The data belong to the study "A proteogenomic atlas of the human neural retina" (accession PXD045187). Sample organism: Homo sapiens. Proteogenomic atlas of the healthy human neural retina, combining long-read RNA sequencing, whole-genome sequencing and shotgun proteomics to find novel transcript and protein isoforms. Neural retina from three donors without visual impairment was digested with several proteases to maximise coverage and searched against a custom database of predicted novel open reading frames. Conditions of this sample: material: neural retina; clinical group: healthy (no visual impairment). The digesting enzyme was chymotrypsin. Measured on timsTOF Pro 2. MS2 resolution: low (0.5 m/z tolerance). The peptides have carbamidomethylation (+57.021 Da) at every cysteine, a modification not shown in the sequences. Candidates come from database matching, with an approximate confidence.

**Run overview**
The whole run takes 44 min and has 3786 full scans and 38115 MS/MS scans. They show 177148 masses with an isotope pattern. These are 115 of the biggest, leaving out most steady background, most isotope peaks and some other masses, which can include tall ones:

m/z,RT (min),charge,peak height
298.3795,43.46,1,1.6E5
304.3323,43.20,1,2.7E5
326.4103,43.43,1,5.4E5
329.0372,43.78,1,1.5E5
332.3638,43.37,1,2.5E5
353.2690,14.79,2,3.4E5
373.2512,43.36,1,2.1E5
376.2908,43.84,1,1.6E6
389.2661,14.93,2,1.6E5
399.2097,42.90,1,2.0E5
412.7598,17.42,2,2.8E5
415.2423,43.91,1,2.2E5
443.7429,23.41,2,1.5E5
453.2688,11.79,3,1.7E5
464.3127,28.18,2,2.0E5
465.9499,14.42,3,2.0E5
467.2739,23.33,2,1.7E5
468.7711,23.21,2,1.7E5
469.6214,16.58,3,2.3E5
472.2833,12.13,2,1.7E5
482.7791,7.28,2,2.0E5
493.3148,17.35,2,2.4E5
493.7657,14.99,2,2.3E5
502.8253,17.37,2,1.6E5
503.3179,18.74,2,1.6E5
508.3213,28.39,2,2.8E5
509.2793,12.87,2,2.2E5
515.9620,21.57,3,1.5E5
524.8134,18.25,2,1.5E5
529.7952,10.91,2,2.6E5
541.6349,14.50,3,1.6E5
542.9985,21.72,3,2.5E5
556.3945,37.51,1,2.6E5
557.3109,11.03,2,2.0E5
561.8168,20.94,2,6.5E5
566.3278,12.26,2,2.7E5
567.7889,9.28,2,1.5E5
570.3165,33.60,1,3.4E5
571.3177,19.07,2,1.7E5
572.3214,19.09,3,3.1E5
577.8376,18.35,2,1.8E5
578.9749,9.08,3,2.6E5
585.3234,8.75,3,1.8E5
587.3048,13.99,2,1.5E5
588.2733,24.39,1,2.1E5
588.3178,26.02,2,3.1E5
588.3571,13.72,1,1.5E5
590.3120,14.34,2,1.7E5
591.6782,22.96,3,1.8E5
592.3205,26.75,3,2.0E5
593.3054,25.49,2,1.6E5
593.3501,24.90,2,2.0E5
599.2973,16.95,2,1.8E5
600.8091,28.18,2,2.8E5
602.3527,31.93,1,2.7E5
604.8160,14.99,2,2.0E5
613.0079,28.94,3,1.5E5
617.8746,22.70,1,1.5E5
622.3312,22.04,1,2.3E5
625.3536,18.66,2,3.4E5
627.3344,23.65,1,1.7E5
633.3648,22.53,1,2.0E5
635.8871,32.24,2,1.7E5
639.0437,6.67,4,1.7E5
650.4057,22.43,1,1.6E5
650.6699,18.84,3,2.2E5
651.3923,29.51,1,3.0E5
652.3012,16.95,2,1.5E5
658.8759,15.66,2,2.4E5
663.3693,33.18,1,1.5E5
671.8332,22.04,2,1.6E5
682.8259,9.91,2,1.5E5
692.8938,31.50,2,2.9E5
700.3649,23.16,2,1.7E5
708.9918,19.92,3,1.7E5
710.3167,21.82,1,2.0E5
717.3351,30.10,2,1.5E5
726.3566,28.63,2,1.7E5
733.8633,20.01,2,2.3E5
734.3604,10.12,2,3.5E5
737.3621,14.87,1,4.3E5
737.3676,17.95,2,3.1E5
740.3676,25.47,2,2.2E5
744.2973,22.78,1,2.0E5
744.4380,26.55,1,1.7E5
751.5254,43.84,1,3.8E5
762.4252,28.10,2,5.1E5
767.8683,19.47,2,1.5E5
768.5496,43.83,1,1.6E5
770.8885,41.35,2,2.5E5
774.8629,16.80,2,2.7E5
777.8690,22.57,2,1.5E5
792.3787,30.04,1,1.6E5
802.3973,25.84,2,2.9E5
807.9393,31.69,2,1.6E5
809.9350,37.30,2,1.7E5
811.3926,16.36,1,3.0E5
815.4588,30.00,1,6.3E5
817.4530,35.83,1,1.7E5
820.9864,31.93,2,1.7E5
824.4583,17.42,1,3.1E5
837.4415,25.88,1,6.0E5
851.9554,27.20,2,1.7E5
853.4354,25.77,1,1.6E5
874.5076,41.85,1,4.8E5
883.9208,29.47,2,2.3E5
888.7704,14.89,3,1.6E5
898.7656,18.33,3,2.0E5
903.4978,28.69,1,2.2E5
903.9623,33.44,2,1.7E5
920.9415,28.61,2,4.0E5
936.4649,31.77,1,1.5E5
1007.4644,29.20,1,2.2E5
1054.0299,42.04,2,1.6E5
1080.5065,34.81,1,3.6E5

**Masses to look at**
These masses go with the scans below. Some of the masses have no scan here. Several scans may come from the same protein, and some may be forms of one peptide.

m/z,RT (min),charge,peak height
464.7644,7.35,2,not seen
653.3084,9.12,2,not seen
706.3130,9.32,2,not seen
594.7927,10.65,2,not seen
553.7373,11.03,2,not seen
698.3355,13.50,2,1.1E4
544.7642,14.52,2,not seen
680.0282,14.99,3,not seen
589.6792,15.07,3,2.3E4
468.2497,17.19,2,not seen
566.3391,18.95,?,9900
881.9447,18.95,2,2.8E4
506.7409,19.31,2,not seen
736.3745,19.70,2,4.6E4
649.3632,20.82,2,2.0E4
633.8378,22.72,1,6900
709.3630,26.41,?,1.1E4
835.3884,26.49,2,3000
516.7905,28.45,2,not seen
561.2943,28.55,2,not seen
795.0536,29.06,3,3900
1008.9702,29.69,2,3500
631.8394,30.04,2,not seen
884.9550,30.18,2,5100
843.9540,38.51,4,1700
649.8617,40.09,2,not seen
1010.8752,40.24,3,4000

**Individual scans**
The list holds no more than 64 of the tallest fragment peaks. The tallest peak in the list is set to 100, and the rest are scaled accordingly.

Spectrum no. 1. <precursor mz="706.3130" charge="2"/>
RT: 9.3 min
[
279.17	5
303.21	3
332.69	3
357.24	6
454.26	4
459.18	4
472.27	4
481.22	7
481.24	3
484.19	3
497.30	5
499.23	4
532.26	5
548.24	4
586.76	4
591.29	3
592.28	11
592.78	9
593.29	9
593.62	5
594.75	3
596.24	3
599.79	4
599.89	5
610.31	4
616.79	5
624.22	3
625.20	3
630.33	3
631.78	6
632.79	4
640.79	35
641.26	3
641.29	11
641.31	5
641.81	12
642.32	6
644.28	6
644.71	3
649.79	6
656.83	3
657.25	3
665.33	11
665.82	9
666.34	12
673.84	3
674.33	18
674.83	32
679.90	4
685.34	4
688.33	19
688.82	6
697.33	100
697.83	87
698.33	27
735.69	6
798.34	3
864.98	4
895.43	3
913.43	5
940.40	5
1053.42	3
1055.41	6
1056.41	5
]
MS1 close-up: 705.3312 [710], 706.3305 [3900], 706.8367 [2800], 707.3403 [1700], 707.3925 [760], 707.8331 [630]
Best hit: EVKDSKEDSDM[+15.9949]L (prob. 99%)
Source protein: Reticulon-4 (RTN4, Q9NQC3)
Assigned peaks:
279.17	y2
357.24	b3
454.26	b4-H2O
472.27	b4
481.22	y4
592.28	y10^2
596.24	y5
640.79	b11^2
697.33	p-H2O^2
798.34	b7-H2O
913.43	b8-H2O
940.40	y8
1055.41	y9

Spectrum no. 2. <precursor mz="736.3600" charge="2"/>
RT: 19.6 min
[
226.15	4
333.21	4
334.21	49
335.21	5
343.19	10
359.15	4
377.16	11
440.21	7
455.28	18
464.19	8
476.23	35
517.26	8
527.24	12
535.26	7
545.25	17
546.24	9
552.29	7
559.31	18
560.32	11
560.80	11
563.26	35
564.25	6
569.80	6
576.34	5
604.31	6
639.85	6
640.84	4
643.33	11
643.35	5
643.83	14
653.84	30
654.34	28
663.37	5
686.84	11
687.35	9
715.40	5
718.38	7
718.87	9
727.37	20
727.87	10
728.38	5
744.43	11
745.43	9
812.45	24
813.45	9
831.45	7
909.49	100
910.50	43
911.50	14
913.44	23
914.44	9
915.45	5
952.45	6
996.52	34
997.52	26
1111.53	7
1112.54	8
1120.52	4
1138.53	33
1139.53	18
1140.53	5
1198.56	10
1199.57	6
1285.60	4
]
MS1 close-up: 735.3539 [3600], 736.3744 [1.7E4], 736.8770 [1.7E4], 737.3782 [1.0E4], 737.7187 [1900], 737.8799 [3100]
Best hit: VSSSDSPPRPQPAF (prob. 99%)
Source protein: Reticulon-4 (RTN4, Q9NQC3)
Assigned peaks:
333.21	a4
334.21	y3
343.19	b4-H2O
455.28	y8^2
476.23	b5
535.26	a6
545.25	b6-H2O
559.31	y5
563.26	b6
564.25	b6 isotope
569.80	b11^2
643.33	y12^2
653.84	b13^2
686.84	y13^2
715.40	y6
727.37	p-H2O^2
812.45	y7
813.45	y7 isotope
909.49	y8
910.50	y8 isotope
913.44	b9
914.44	b9 isotope
996.52	y9
997.52	y9 isotope
1111.53	y10
1120.52	b11-H2O
1138.53	b11
1139.53	b11 isotope
1198.56	y11
1199.57	y11 isotope
1285.60	y12

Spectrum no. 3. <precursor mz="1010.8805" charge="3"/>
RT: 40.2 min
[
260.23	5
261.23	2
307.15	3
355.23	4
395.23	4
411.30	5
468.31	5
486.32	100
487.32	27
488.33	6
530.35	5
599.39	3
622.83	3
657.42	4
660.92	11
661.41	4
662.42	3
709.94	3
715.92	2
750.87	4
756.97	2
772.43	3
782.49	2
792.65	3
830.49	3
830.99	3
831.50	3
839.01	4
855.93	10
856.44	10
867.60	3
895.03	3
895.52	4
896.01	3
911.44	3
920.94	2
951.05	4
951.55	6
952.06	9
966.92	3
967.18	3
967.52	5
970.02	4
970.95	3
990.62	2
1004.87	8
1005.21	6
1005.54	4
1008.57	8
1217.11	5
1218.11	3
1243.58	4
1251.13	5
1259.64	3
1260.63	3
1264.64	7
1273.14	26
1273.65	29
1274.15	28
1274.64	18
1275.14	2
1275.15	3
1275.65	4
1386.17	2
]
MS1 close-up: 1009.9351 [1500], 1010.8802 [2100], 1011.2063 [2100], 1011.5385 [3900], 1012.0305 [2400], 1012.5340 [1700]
Best hit: LLTTTPRPVIVEPLEQLDDEDGLPEKL (prob. 90%)
Source protein: Splicing factor, proline- and glutamine-rich (SFPQ, P23246)
Assigned peaks:
260.23	y2
411.30	b4-H2O
468.31	y4-H2O
486.32	y4
487.32	y4 isotope
530.35	b5
599.39	y5
660.92	b12^2
750.87	y13^2
830.49	b15^2
855.93	y15^2
951.05	b17^2
970.02	y17^2
1008.57	b18^2
1243.58	y11
1251.13	y22^2
1273.65	b23^2

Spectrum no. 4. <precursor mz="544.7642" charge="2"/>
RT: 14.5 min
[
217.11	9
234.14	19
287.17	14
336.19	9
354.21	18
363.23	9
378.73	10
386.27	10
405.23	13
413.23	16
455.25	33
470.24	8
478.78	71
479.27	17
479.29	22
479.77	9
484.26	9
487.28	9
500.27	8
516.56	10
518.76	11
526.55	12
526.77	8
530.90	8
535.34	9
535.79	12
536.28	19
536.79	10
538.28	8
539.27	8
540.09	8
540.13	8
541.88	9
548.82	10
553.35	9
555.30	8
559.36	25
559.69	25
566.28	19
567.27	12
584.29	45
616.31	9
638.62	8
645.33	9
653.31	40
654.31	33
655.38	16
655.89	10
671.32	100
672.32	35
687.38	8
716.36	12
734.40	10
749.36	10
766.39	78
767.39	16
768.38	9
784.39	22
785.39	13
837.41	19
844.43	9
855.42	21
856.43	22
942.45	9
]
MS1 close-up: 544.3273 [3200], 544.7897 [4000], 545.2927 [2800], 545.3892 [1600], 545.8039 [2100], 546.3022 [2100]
Best hit: NPAATESIATN (prob. 99%)
Source protein: Reticulon-4 (RTN4, Q9NQC3)
Assigned peaks:
217.11	y2-NH3
234.14	y2
287.17	y3-H2O
336.19	b4-H2O
354.21	b4
455.25	b5
487.28	y5-H2O
535.79	p-H2O^2
566.28	b6-H2O
584.29	b6
616.31	y6-H2O
653.31	b7-H2O
671.32	b7
672.32	b7 isotope
766.39	b8-H2O
784.39	b8
785.39	b8 isotope
837.41	b9-H2O
855.42	b9

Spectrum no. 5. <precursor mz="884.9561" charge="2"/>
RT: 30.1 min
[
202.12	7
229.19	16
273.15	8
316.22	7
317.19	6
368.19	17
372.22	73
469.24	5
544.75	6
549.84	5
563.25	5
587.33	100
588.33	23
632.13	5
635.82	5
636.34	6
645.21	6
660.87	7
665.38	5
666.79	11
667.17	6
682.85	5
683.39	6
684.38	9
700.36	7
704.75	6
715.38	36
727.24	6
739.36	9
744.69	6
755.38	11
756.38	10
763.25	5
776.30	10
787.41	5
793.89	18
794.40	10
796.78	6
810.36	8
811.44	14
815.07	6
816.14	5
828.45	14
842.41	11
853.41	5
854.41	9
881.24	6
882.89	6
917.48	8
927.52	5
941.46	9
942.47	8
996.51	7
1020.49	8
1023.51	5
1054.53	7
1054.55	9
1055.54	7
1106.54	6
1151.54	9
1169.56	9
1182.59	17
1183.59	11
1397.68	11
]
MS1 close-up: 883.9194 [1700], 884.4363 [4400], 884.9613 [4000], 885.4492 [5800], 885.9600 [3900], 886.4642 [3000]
Best hit: NSAVPSAGASVIQPSSSPL (prob. 99%)
Source protein: Reticulon-4 (RTN4, Q9NQC3)
Assigned peaks:
202.12	b2
229.19	y2
273.15	b3
316.22	y3
372.22	b4
469.24	b5
587.33	y6
588.33	y6 isotope
667.17	b8-NH3
684.38	b8
715.38	y7
755.38	b9
810.36	y8-H2O
811.44	y8-NH3
828.45	y8
842.41	b10
927.52	y9
941.46	b11
996.51	y10-H2O
1054.55	b12
1055.54	b12 isotope
1182.59	b13
1183.59	b13 isotope
1397.68	y15

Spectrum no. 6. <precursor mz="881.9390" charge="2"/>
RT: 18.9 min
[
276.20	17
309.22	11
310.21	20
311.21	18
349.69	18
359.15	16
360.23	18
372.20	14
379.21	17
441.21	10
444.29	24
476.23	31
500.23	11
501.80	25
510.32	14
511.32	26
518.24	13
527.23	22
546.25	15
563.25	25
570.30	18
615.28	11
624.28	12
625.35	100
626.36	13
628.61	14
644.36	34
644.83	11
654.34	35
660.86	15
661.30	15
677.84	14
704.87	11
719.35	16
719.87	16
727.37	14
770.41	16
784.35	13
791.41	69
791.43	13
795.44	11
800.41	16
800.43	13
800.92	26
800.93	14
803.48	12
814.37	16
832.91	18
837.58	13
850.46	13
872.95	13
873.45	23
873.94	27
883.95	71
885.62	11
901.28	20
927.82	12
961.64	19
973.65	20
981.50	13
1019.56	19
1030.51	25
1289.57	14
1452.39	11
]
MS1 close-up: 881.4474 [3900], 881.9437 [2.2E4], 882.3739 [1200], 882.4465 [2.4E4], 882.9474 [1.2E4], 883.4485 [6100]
Against scan 2, the neutral mass is about 291.16 Da heavier. Shared peaks include that scan's b5 and b6. Moved by the same mass: that scan's y3 to 625.35 (y5 here), y5 to 850.46 (y7 here).
Best hit: VSSSDSPPRPQPAFKY (prob. 90%)
Source protein: Reticulon-4 (RTN4, Q9NQC3)
Assigned peaks:
310.21	y2
476.23	b5
510.32	y4-H2O
511.32	y4-NH3
563.25	b6
625.35	y5
626.36	y5 isotope
644.36	y11^2
791.41	b15^2
850.46	y7
872.95	p-H2O^2
1289.57	b13-NH3

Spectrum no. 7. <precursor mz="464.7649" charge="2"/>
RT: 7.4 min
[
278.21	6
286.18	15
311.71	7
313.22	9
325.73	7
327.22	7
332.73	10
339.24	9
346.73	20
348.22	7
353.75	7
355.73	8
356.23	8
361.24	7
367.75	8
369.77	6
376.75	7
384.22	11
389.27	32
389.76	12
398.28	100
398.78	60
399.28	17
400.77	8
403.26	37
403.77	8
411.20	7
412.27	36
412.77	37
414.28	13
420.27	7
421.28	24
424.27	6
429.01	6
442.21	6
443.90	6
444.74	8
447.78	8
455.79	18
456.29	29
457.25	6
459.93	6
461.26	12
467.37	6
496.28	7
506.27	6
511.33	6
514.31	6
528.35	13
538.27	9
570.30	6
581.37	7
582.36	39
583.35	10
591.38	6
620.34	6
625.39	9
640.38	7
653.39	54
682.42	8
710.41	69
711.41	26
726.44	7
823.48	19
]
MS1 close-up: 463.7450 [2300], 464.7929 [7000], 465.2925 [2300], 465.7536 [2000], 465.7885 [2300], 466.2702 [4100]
Best hit: ERKPAAGLS (prob. 99%)
Source protein: Reticulon-4 (RTN4, Q9NQC3)
Assigned peaks:
286.18	b2
355.73	b7^2
412.27	b8^2
414.28	b3
455.79	p-H2O^2
511.33	b4
582.36	b5
583.35	b5 isotope
625.39	y7-H2O or a6
653.39	b6
682.42	a7
710.41	b7
711.41	b7 isotope
823.48	b8

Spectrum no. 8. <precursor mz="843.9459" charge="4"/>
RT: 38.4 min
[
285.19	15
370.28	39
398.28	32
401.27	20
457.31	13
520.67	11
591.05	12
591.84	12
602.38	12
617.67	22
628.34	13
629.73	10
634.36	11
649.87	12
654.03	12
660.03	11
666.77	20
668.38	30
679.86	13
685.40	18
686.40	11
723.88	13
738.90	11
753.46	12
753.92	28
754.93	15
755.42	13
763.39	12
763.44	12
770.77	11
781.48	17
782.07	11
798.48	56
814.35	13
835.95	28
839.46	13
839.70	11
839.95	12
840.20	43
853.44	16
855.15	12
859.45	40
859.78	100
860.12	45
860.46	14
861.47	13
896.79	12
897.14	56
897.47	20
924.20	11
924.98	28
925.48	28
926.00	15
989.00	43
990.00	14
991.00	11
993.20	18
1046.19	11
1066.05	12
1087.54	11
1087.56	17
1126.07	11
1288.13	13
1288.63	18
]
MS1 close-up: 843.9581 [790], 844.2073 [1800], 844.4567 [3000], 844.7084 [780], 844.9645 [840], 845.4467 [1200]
Best hit: LGNLSTVLPTEGTLQENVSEASKEVSEKAKTL (prob. 90%)
Source protein: Reticulon-4 (RTN4, Q9NQC3)
Assigned peaks:
285.19	b3
370.28	a4
398.28	b4
660.03	y18^3
668.38	b7-NH3
685.40	b7
781.48	b8-NH3
798.48	b8
839.46	p-H2O^4
859.45	y24^3
860.12	y16^2
897.14	y25^3
924.98	y17^2 or b18-H2O^2
989.00	y18^2
1288.63	y24^2

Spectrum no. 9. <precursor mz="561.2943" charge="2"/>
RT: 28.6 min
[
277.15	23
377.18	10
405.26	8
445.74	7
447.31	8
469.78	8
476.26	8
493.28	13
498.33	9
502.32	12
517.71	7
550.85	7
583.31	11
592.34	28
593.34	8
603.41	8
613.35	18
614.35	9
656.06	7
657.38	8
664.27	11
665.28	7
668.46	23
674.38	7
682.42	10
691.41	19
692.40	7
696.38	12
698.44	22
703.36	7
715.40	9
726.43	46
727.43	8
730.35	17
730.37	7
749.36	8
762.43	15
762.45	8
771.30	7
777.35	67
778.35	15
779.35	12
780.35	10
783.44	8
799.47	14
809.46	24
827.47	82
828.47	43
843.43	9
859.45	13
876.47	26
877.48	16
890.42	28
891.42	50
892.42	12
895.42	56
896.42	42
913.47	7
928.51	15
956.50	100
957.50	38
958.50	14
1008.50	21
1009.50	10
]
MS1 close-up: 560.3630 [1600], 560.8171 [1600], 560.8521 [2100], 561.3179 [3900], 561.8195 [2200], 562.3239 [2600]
Best hit: LIDRDLTEF (prob. 99%)
Source protein: Reticulon-4 (RTN4, Q9NQC3)
Assigned peaks:
277.15	y2-H2O
498.33	b4
613.35	b5
614.35	b5 isotope
698.44	a6
726.43	b6
727.43	b6 isotope
762.43	y6-H2O
780.35	y6
799.47	a7
809.46	b7-H2O
827.47	b7
828.47	b7 isotope
895.42	y7
928.51	a8
956.50	b8
957.50	b8 isotope
1008.50	y8
1009.50	y8 isotope

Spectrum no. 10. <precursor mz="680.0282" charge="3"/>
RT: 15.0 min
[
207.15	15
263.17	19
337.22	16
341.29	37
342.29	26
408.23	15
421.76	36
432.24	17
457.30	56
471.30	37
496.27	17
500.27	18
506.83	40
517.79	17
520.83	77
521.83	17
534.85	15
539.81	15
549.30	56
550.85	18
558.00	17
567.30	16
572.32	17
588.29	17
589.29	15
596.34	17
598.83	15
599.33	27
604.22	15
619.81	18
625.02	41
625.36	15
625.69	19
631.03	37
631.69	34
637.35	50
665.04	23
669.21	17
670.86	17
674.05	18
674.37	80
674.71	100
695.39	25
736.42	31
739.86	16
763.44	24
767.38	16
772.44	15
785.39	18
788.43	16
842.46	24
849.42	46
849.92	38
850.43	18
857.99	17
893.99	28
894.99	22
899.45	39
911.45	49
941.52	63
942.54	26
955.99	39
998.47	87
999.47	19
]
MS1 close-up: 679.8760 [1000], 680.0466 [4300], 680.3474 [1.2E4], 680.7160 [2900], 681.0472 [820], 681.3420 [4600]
Best hit: KLVKEDEVVSSEKAKDSF (prob. 99%)
Source protein: Reticulon-4 (RTN4, Q9NQC3)
Assigned peaks:
341.29	b3
421.76	b7^2
471.30	b8^2
496.27	y4
520.83	b9^2
549.30	y10^2
567.30	y5
598.83	y11^2 or b11-H2O^2
625.02	b17^3
637.35	y17^3
674.37	p-H2O^3
695.39	y6
736.42	b13^2
785.39	y14^2
842.46	b7
849.42	y15^2
899.45	y16^2
911.45	y8
941.52	b8
942.54	b8 isotope
955.99	y17^2
998.47	y9
999.47	y9 isotope

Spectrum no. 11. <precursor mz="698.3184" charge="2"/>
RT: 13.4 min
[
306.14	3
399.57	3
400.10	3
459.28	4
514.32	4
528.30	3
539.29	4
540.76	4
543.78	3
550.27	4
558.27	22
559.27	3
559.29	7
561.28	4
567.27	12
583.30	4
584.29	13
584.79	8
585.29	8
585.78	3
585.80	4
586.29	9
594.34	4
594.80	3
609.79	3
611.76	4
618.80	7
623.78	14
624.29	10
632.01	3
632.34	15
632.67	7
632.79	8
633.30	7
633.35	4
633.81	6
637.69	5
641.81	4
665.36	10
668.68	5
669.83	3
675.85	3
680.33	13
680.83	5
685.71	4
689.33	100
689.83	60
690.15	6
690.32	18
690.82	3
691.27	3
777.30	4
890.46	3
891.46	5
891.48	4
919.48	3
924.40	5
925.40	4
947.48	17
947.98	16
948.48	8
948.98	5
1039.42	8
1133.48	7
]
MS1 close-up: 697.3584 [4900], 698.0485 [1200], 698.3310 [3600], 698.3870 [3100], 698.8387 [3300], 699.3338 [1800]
Compared with scan 1, this peptide measures about 15.99 Da lighter. Moved by the same mass, divided by the ion's charge: that scan's b11^2 to 632.79, y8 to 924.40, y9 to 1039.42, y10^2 to 584.29.
Best hit: EVKDSKEDSDML (prob. 99%)
Source protein: Reticulon-4 (RTN4, Q9NQC3)
Assigned peaks:
567.27	b10^2
584.29	y10^2
632.79	b11^2
689.33	p-H2O^2
924.40	y8
1039.42	y9
1133.48	b10

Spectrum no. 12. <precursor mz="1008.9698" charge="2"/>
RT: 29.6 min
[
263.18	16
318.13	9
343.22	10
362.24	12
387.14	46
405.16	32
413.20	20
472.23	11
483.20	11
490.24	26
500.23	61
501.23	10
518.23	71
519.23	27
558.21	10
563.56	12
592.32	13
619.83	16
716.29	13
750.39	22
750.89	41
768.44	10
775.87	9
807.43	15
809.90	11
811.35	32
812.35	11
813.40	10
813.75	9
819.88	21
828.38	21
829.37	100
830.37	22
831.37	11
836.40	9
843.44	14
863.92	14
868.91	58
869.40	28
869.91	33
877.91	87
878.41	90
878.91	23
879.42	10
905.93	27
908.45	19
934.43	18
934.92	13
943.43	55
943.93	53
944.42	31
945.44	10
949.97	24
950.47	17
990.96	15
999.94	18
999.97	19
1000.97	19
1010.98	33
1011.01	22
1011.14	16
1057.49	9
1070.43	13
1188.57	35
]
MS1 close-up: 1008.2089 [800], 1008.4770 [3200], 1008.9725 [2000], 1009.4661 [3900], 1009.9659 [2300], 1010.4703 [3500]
Best hit: SDDSIPDVPQKQDETVML (prob. 90%)
Source protein: Reticulon-4 (RTN4, Q9NQC3)
Assigned peaks:
263.18	y2
318.13	b3
362.24	y3
387.14	b4-H2O
405.16	b4
490.24	a5
500.23	b5-H2O
501.23	b5-H2O isotope
518.23	b5
519.23	b5 isotope
592.32	y5
750.39	y13^2
811.35	b8-H2O
812.35	b8-H2O isotope
829.37	b8
830.37	b8 isotope
877.91	b16^2
943.43	b17^2
999.97	p-H2O^2
1188.57	y10

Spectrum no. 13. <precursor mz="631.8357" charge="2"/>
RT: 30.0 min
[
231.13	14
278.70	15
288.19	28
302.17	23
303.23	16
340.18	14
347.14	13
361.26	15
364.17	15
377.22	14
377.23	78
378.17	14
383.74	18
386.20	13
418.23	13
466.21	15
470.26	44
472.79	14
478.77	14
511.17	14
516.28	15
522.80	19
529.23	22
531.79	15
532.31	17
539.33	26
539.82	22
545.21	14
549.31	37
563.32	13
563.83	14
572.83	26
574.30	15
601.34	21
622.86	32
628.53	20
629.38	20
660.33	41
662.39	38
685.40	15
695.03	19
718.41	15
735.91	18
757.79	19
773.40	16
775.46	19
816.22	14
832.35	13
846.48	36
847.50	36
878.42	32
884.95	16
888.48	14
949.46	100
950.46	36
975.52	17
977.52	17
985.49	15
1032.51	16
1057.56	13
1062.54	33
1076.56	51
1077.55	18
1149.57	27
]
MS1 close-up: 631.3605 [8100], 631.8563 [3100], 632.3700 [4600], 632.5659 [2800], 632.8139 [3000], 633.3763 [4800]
Best hit: ISIACDLIKET (prob. 99%)
Source protein: Reticulon-4 (RTN4, Q9NQC3)
Assigned peaks:
231.13	y2-H2O
302.17	y5^2
377.23	y3
378.17	y3 isotope
531.79	y9^2
545.21	b5
622.86	p-H2O^2
660.33	b6
718.41	y6
773.40	b7
878.42	y7
949.46	y8
950.46	y8 isotope
1062.54	y9
1149.57	y10

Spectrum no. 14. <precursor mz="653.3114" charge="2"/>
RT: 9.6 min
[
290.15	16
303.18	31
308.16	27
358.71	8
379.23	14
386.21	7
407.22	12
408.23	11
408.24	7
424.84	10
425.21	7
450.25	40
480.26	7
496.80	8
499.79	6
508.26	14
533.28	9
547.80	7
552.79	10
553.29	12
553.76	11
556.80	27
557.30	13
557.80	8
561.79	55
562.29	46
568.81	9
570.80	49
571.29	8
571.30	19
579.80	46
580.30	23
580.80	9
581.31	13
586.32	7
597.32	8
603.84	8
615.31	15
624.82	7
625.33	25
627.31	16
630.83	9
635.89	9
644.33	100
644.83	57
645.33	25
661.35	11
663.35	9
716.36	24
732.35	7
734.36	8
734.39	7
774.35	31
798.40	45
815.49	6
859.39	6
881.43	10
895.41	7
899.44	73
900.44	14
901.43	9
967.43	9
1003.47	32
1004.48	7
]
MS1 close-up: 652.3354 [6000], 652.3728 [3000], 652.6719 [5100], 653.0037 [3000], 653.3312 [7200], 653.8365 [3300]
Best hit: GSYVTHETKHF (prob. 99%)
Source protein: Dynein light chain 2, cytoplasmic (DYNLL2, Q96FJ2) (or a close relative)
Assigned peaks:
290.15	b3-H2O
303.18	y2
308.16	b3
379.23	a4
407.22	b4
450.25	y7^2
480.26	a5
499.79	y8^2
508.26	b5
570.80	b10^2
624.82	y10^2
627.31	b6-H2O
644.33	p-H2O^2
661.35	y5
774.35	b7
798.40	y6
881.43	y7-H2O
899.44	y7
900.44	y7 isotope
1003.47	b9
1004.48	b9 isotope

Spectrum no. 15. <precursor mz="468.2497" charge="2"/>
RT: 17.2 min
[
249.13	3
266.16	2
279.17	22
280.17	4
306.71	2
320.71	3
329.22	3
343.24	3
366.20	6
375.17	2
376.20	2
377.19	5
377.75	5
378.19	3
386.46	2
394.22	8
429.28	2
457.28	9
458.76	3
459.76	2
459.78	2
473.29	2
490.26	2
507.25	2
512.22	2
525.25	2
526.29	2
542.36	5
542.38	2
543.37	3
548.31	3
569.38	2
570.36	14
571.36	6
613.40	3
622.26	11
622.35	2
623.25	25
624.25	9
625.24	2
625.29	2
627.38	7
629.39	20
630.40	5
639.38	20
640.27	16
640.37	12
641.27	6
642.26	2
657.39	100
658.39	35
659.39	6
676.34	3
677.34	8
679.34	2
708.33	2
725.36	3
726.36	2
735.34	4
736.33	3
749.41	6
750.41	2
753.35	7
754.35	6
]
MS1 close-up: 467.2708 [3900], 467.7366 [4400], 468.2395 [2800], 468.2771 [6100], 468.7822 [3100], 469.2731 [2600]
Best hit: SVRNLSPY (prob. 90%)
Source protein: Splicing factor, proline- and glutamine-rich (SFPQ, P23246)
Assigned peaks:
279.17	y2
343.24	b3
366.20	y3
457.28	b4
542.36	a5
570.36	b5
571.36	b5 isotope
629.39	a6
639.38	b6-H2O
657.39	b6
658.39	b6 isotope
749.41	y6
750.41	y6 isotope

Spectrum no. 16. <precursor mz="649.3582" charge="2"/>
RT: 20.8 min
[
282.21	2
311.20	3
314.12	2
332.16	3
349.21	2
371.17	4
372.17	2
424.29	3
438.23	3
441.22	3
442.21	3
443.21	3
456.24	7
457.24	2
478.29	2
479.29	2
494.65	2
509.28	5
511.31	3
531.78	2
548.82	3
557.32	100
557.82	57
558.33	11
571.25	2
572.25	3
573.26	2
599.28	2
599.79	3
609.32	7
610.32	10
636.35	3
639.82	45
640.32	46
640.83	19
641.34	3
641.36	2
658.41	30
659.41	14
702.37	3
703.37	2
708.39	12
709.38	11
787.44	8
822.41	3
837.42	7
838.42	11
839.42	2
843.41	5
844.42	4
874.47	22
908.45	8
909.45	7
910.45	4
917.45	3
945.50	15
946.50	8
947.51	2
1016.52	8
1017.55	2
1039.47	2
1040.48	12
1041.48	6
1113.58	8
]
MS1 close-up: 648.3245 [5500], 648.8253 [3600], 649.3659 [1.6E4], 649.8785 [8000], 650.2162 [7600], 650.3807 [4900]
Best hit: ALPAASEPVIRSS (prob. 99%)
Source protein: Reticulon-4 (RTN4, Q9NQC3)
Assigned peaks:
282.21	b3
332.16	y3-NH3
349.21	y3
424.29	b5
511.31	b6
557.32	y11^2
658.41	y6
659.41	y6 isotope
787.44	y7
874.47	y8
945.50	y9
946.50	y9 isotope
1016.52	y10
1017.55	y10 isotope
1113.58	y11

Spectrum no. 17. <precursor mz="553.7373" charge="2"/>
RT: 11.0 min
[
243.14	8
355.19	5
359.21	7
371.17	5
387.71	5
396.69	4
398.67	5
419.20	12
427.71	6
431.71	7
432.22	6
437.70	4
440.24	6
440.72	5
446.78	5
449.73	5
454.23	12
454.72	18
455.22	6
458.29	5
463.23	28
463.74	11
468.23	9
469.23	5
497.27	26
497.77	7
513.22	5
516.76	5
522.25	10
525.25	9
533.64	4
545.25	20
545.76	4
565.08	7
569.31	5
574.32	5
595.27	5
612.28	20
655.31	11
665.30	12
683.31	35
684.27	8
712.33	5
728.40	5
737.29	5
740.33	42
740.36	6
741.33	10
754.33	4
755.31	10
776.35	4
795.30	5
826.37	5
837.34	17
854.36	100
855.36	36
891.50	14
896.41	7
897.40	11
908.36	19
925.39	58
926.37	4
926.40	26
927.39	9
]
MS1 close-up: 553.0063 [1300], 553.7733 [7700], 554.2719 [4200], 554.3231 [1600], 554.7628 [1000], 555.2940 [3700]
Best hit: GLCHGSAGNAY (prob. 99%)
Source protein: Glutathione S-transferase LANCL1 (LANCL1, O43813)
Assigned peaks:
440.24	a4
463.23	b10^2
468.23	b4
497.27	a5
525.25	b5
612.28	b6
655.31	a7
665.30	b7-H2O
683.31	b7
684.27	b7 isotope
712.33	a8
740.33	b8
776.35	y8
826.37	a9
837.34	b9-NH3
854.36	b9
855.36	b9 isotope
897.40	a10
908.36	b10-NH3
925.39	b10
926.37	b10 isotope

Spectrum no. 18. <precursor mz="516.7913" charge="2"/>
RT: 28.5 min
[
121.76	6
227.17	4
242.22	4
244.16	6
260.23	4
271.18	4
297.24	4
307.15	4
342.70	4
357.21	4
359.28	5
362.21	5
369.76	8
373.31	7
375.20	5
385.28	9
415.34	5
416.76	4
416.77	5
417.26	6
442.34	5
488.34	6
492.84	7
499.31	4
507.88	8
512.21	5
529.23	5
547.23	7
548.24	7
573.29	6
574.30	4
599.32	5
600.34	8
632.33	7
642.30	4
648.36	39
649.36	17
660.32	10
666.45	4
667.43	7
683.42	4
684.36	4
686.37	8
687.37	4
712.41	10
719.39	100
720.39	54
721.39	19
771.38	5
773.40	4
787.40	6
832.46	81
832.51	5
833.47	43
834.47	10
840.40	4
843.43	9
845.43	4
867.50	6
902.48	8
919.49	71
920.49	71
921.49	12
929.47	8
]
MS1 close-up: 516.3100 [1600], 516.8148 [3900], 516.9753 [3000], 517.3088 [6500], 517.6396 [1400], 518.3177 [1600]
Compared with scan 13, this peptide measures about 230.09 Da lighter. Recurring here: scan 13's b6 and b7. Moved by the same mass, divided by the ion's charge: scan 13's y6 to 488.34 (y4 here), y7 to 648.36 (y5 here), y8 to 719.39 (y6 here), y9 to 832.46 (y7 here), y9^2 to 416.77 (y7^2 here).
Best hit: ISIACDLIK (prob. 99%)
Source protein: Reticulon-4 (RTN4, Q9NQC3)
Assigned peaks:
242.22	y2-H2O
260.23	y2
373.31	y3
385.28	b4
416.77	y7^2
488.34	y4
632.33	a6
642.30	b6-H2O
648.36	y5
649.36	y5 isotope
660.32	b6
719.39	y6
720.39	y6 isotope
773.40	b7
832.46	y7
902.48	y8-NH3
919.49	y8

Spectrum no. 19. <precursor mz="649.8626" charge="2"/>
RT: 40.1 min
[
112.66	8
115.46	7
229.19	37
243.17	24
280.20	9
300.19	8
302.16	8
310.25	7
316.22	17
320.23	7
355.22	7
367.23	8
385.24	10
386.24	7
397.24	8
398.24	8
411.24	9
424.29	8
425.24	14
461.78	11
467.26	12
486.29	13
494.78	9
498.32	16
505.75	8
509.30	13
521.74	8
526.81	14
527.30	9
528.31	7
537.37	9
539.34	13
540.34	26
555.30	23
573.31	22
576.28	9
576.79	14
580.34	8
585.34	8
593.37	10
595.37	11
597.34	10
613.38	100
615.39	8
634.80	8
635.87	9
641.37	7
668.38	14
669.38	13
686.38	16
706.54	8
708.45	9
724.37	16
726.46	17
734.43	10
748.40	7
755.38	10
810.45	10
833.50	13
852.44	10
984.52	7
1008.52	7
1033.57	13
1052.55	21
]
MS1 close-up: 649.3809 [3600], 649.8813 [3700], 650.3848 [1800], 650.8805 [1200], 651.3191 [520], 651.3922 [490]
Best hit: LETAASLPSLSPL (prob. 99%)
Source protein: Reticulon-4 (RTN4, Q9NQC3)
Assigned peaks:
229.19	y2
243.17	b2
316.22	y3 or a3
397.24	b4-H2O
411.24	y4-H2O
486.29	b5
498.32	y5-H2O
555.30	b6-H2O
573.31	b6
595.37	y6-H2O
613.38	y6
668.38	b7-H2O
686.38	b7
708.45	y7-H2O
726.46	y7
852.44	b9-H2O
1052.55	b11-H2O

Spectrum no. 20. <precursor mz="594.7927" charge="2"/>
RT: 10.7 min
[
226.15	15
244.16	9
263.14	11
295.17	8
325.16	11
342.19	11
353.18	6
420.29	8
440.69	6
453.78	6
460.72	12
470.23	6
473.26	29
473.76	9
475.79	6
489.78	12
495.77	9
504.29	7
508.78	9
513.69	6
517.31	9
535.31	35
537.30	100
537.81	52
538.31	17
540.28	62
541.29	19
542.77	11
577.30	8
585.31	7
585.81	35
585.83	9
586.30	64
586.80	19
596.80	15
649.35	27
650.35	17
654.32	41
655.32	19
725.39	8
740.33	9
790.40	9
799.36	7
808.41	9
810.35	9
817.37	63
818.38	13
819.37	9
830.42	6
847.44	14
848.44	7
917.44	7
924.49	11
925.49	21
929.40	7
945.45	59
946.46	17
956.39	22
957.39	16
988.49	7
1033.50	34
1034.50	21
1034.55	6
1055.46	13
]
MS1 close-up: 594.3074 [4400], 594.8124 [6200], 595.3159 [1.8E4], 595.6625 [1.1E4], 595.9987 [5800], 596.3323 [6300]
Best hit: DKKYNPTWH (prob. 99%)
Source protein: Dynein light chain 2, cytoplasmic (DYNLL2, Q96FJ2) (or a close relative)
Assigned peaks:
226.15	b2-H2O
244.16	b2
325.16	y2-NH3 or b5^2
342.19	y2
473.26	y7^2
517.31	b4-H2O
535.31	b4
537.30	y8^2
540.28	y4
541.29	y4 isotope
585.81	p-H2O^2
649.35	b5
654.32	y5
655.32	y5 isotope
799.36	y6-H2O
817.37	y6
818.38	y6 isotope
830.42	b7-NH3
847.44	b7
848.44	b7 isotope
945.45	y7
946.46	y7 isotope
1033.50	b8
1034.50	b8 isotope

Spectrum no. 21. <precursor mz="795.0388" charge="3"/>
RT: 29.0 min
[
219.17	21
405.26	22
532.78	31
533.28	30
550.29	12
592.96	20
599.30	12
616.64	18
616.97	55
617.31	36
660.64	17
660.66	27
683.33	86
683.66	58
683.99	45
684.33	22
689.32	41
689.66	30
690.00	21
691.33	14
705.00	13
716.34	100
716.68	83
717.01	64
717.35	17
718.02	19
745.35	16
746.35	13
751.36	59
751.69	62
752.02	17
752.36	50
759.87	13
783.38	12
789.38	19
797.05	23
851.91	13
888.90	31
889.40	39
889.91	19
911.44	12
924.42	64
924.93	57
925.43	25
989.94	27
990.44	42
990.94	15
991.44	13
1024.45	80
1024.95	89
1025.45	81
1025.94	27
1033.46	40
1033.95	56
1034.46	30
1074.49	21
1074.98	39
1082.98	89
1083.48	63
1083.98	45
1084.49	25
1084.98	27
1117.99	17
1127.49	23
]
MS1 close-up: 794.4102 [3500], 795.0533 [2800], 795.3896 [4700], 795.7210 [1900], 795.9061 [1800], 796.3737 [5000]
Best hit: ESIKHEPENPPPYEEAMSVSL (prob. 90%)
Source protein: Reticulon-4 (RTN4, Q9NQC3)
Assigned peaks:
219.17	y2
405.26	y4
532.78	b9^2
616.97	b16^3
759.87	b13^2
789.38	p-H2O^3
889.40	b15^2
924.42	b16^2
990.44	b17^2
1033.95	b18^2
1082.98	b19^2
1127.49	y20^2

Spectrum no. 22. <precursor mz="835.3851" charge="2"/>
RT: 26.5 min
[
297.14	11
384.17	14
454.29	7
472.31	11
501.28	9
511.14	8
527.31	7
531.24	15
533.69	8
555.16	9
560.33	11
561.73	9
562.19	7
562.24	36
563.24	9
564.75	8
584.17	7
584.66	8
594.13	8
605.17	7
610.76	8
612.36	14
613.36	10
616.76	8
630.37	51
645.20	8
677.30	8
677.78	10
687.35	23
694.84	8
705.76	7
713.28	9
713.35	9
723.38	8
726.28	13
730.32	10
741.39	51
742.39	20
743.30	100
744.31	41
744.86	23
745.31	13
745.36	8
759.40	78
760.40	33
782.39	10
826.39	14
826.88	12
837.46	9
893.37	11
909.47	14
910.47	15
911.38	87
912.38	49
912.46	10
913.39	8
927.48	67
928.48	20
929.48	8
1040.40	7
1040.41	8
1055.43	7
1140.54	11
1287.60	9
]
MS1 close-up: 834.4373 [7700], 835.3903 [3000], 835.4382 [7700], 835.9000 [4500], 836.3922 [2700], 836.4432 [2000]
Best hit: ETKLSAEPAPDFSDY (prob. 99%)
Source protein: Reticulon-4 (RTN4, Q9NQC3)
Assigned peaks:
297.14	y2
384.17	y3
454.29	b4-H2O
472.31	b4
531.24	y4
612.36	b6-H2O
630.37	b6
687.35	b13^2
726.28	y6-NH3
741.39	b7-H2O
743.30	y6
744.31	y6 isotope
744.86	b14^2
759.40	b7
760.40	b7 isotope
826.39	p-H2O^2
893.37	y8-H2O
909.47	b9-H2O
910.47	b9-NH3
911.38	y8
912.38	y8 isotope
927.48	b9
928.48	b9 isotope
1040.41	y9

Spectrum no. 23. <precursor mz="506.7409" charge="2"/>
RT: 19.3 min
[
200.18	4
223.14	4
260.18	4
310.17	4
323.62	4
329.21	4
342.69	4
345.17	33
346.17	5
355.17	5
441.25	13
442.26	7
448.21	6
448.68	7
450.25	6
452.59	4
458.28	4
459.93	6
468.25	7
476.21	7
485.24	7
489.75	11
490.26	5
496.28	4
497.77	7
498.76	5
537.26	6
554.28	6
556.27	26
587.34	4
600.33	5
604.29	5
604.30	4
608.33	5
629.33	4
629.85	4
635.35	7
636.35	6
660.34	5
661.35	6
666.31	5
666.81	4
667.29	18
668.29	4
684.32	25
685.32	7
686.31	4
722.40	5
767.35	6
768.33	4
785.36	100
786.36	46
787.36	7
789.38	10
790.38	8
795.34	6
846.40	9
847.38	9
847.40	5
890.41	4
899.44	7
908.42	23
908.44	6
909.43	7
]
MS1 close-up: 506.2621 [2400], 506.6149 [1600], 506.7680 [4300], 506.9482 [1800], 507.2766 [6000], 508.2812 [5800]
Best hit: NLTQDMKY (prob. 99%)
Source protein: Glutathione S-transferase LANCL1 (LANCL1, O43813)
Assigned peaks:
200.18	a2
310.17	y2
329.21	b3
441.25	y3
554.28	b5-H2O
556.27	y4
666.31	y5-H2O
667.29	y5-NH3
668.29	y5-NH3 isotope
684.32	y5
767.35	y6-H2O
785.36	y6
786.36	y6 isotope

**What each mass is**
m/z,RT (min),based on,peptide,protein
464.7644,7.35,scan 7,ERKPAAGLS,RTN4
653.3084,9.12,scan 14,GSYVTHETKHF,DYNLL2 (or a close relative)
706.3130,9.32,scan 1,EVKDSKEDSDM[+15.9949]L,RTN4
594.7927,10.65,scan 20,DKKYNPTWH,DYNLL2 (or a close relative)
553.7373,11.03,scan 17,GLCHGSAGNAY,LANCL1
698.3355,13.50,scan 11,EVKDSKEDSDML,RTN4
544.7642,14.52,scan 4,NPAATESIATN,RTN4
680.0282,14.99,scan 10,KLVKEDEVVSSEKAKDSF,RTN4
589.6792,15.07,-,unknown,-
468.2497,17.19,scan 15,SVRNLSPY,SFPQ
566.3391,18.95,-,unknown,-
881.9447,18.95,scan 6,VSSSDSPPRPQPAFKY,RTN4
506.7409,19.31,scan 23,NLTQDMKY,LANCL1
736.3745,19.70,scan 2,VSSSDSPPRPQPAF,RTN4
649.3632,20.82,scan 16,ALPAASEPVIRSS,RTN4
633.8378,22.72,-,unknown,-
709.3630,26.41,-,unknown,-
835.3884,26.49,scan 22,ETKLSAEPAPDFSDY,RTN4
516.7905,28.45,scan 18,ISIACDLIK,RTN4
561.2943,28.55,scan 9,LIDRDLTEF,RTN4
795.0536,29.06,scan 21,ESIKHEPENPPPYEEAMSVSL,RTN4
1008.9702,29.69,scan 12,SDDSIPDVPQKQDETVML,RTN4
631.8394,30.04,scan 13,ISIACDLIKET,RTN4
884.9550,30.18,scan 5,NSAVPSAGASVIQPSSSPL,RTN4
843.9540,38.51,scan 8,LGNLSTVLPTEGTLQENVSEASKEVSEKAKTL,RTN4
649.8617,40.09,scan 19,LETAASLPSLSPL,RTN4
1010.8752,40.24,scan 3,LLTTTPRPVIVEPLEQLDDEDGLPEKL,SFPQ

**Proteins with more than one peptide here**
- Scans 1, 2, 4, 5, 6, 7, 8, 9, 10, 11, 12, 13, 16, 18, 19, 21 and 22: 16 peptides of Reticulon-4 (RTN4, Q9NQC3). These scans cover residues 10-25, 56-64, 191-203, 229-241, 252-292, 352-369, 395-406, 468-478, 621-639, 647-667, 695-718 and 749-766 of its 1192 residues.
- Scans 3 and 15: 2 peptides of Splicing factor, proline- and glutamine-rich (SFPQ, P23246). These scans cover residues 374-381 and 437-463 of its 707 residues.
- Scans 14 and 20: 2 peptides of Dynein light chain 2, cytoplasmic (DYNLL2, Q96FJ2). These scans cover residues 47-55 and 63-73 of its 89 residues. Each could also come from a close relative.
- Scans 17 and 23: 2 peptides of Glutathione S-transferase LANCL1 (LANCL1, O43813). These scans cover residues 320-330 and 337-344 of its 399 residues.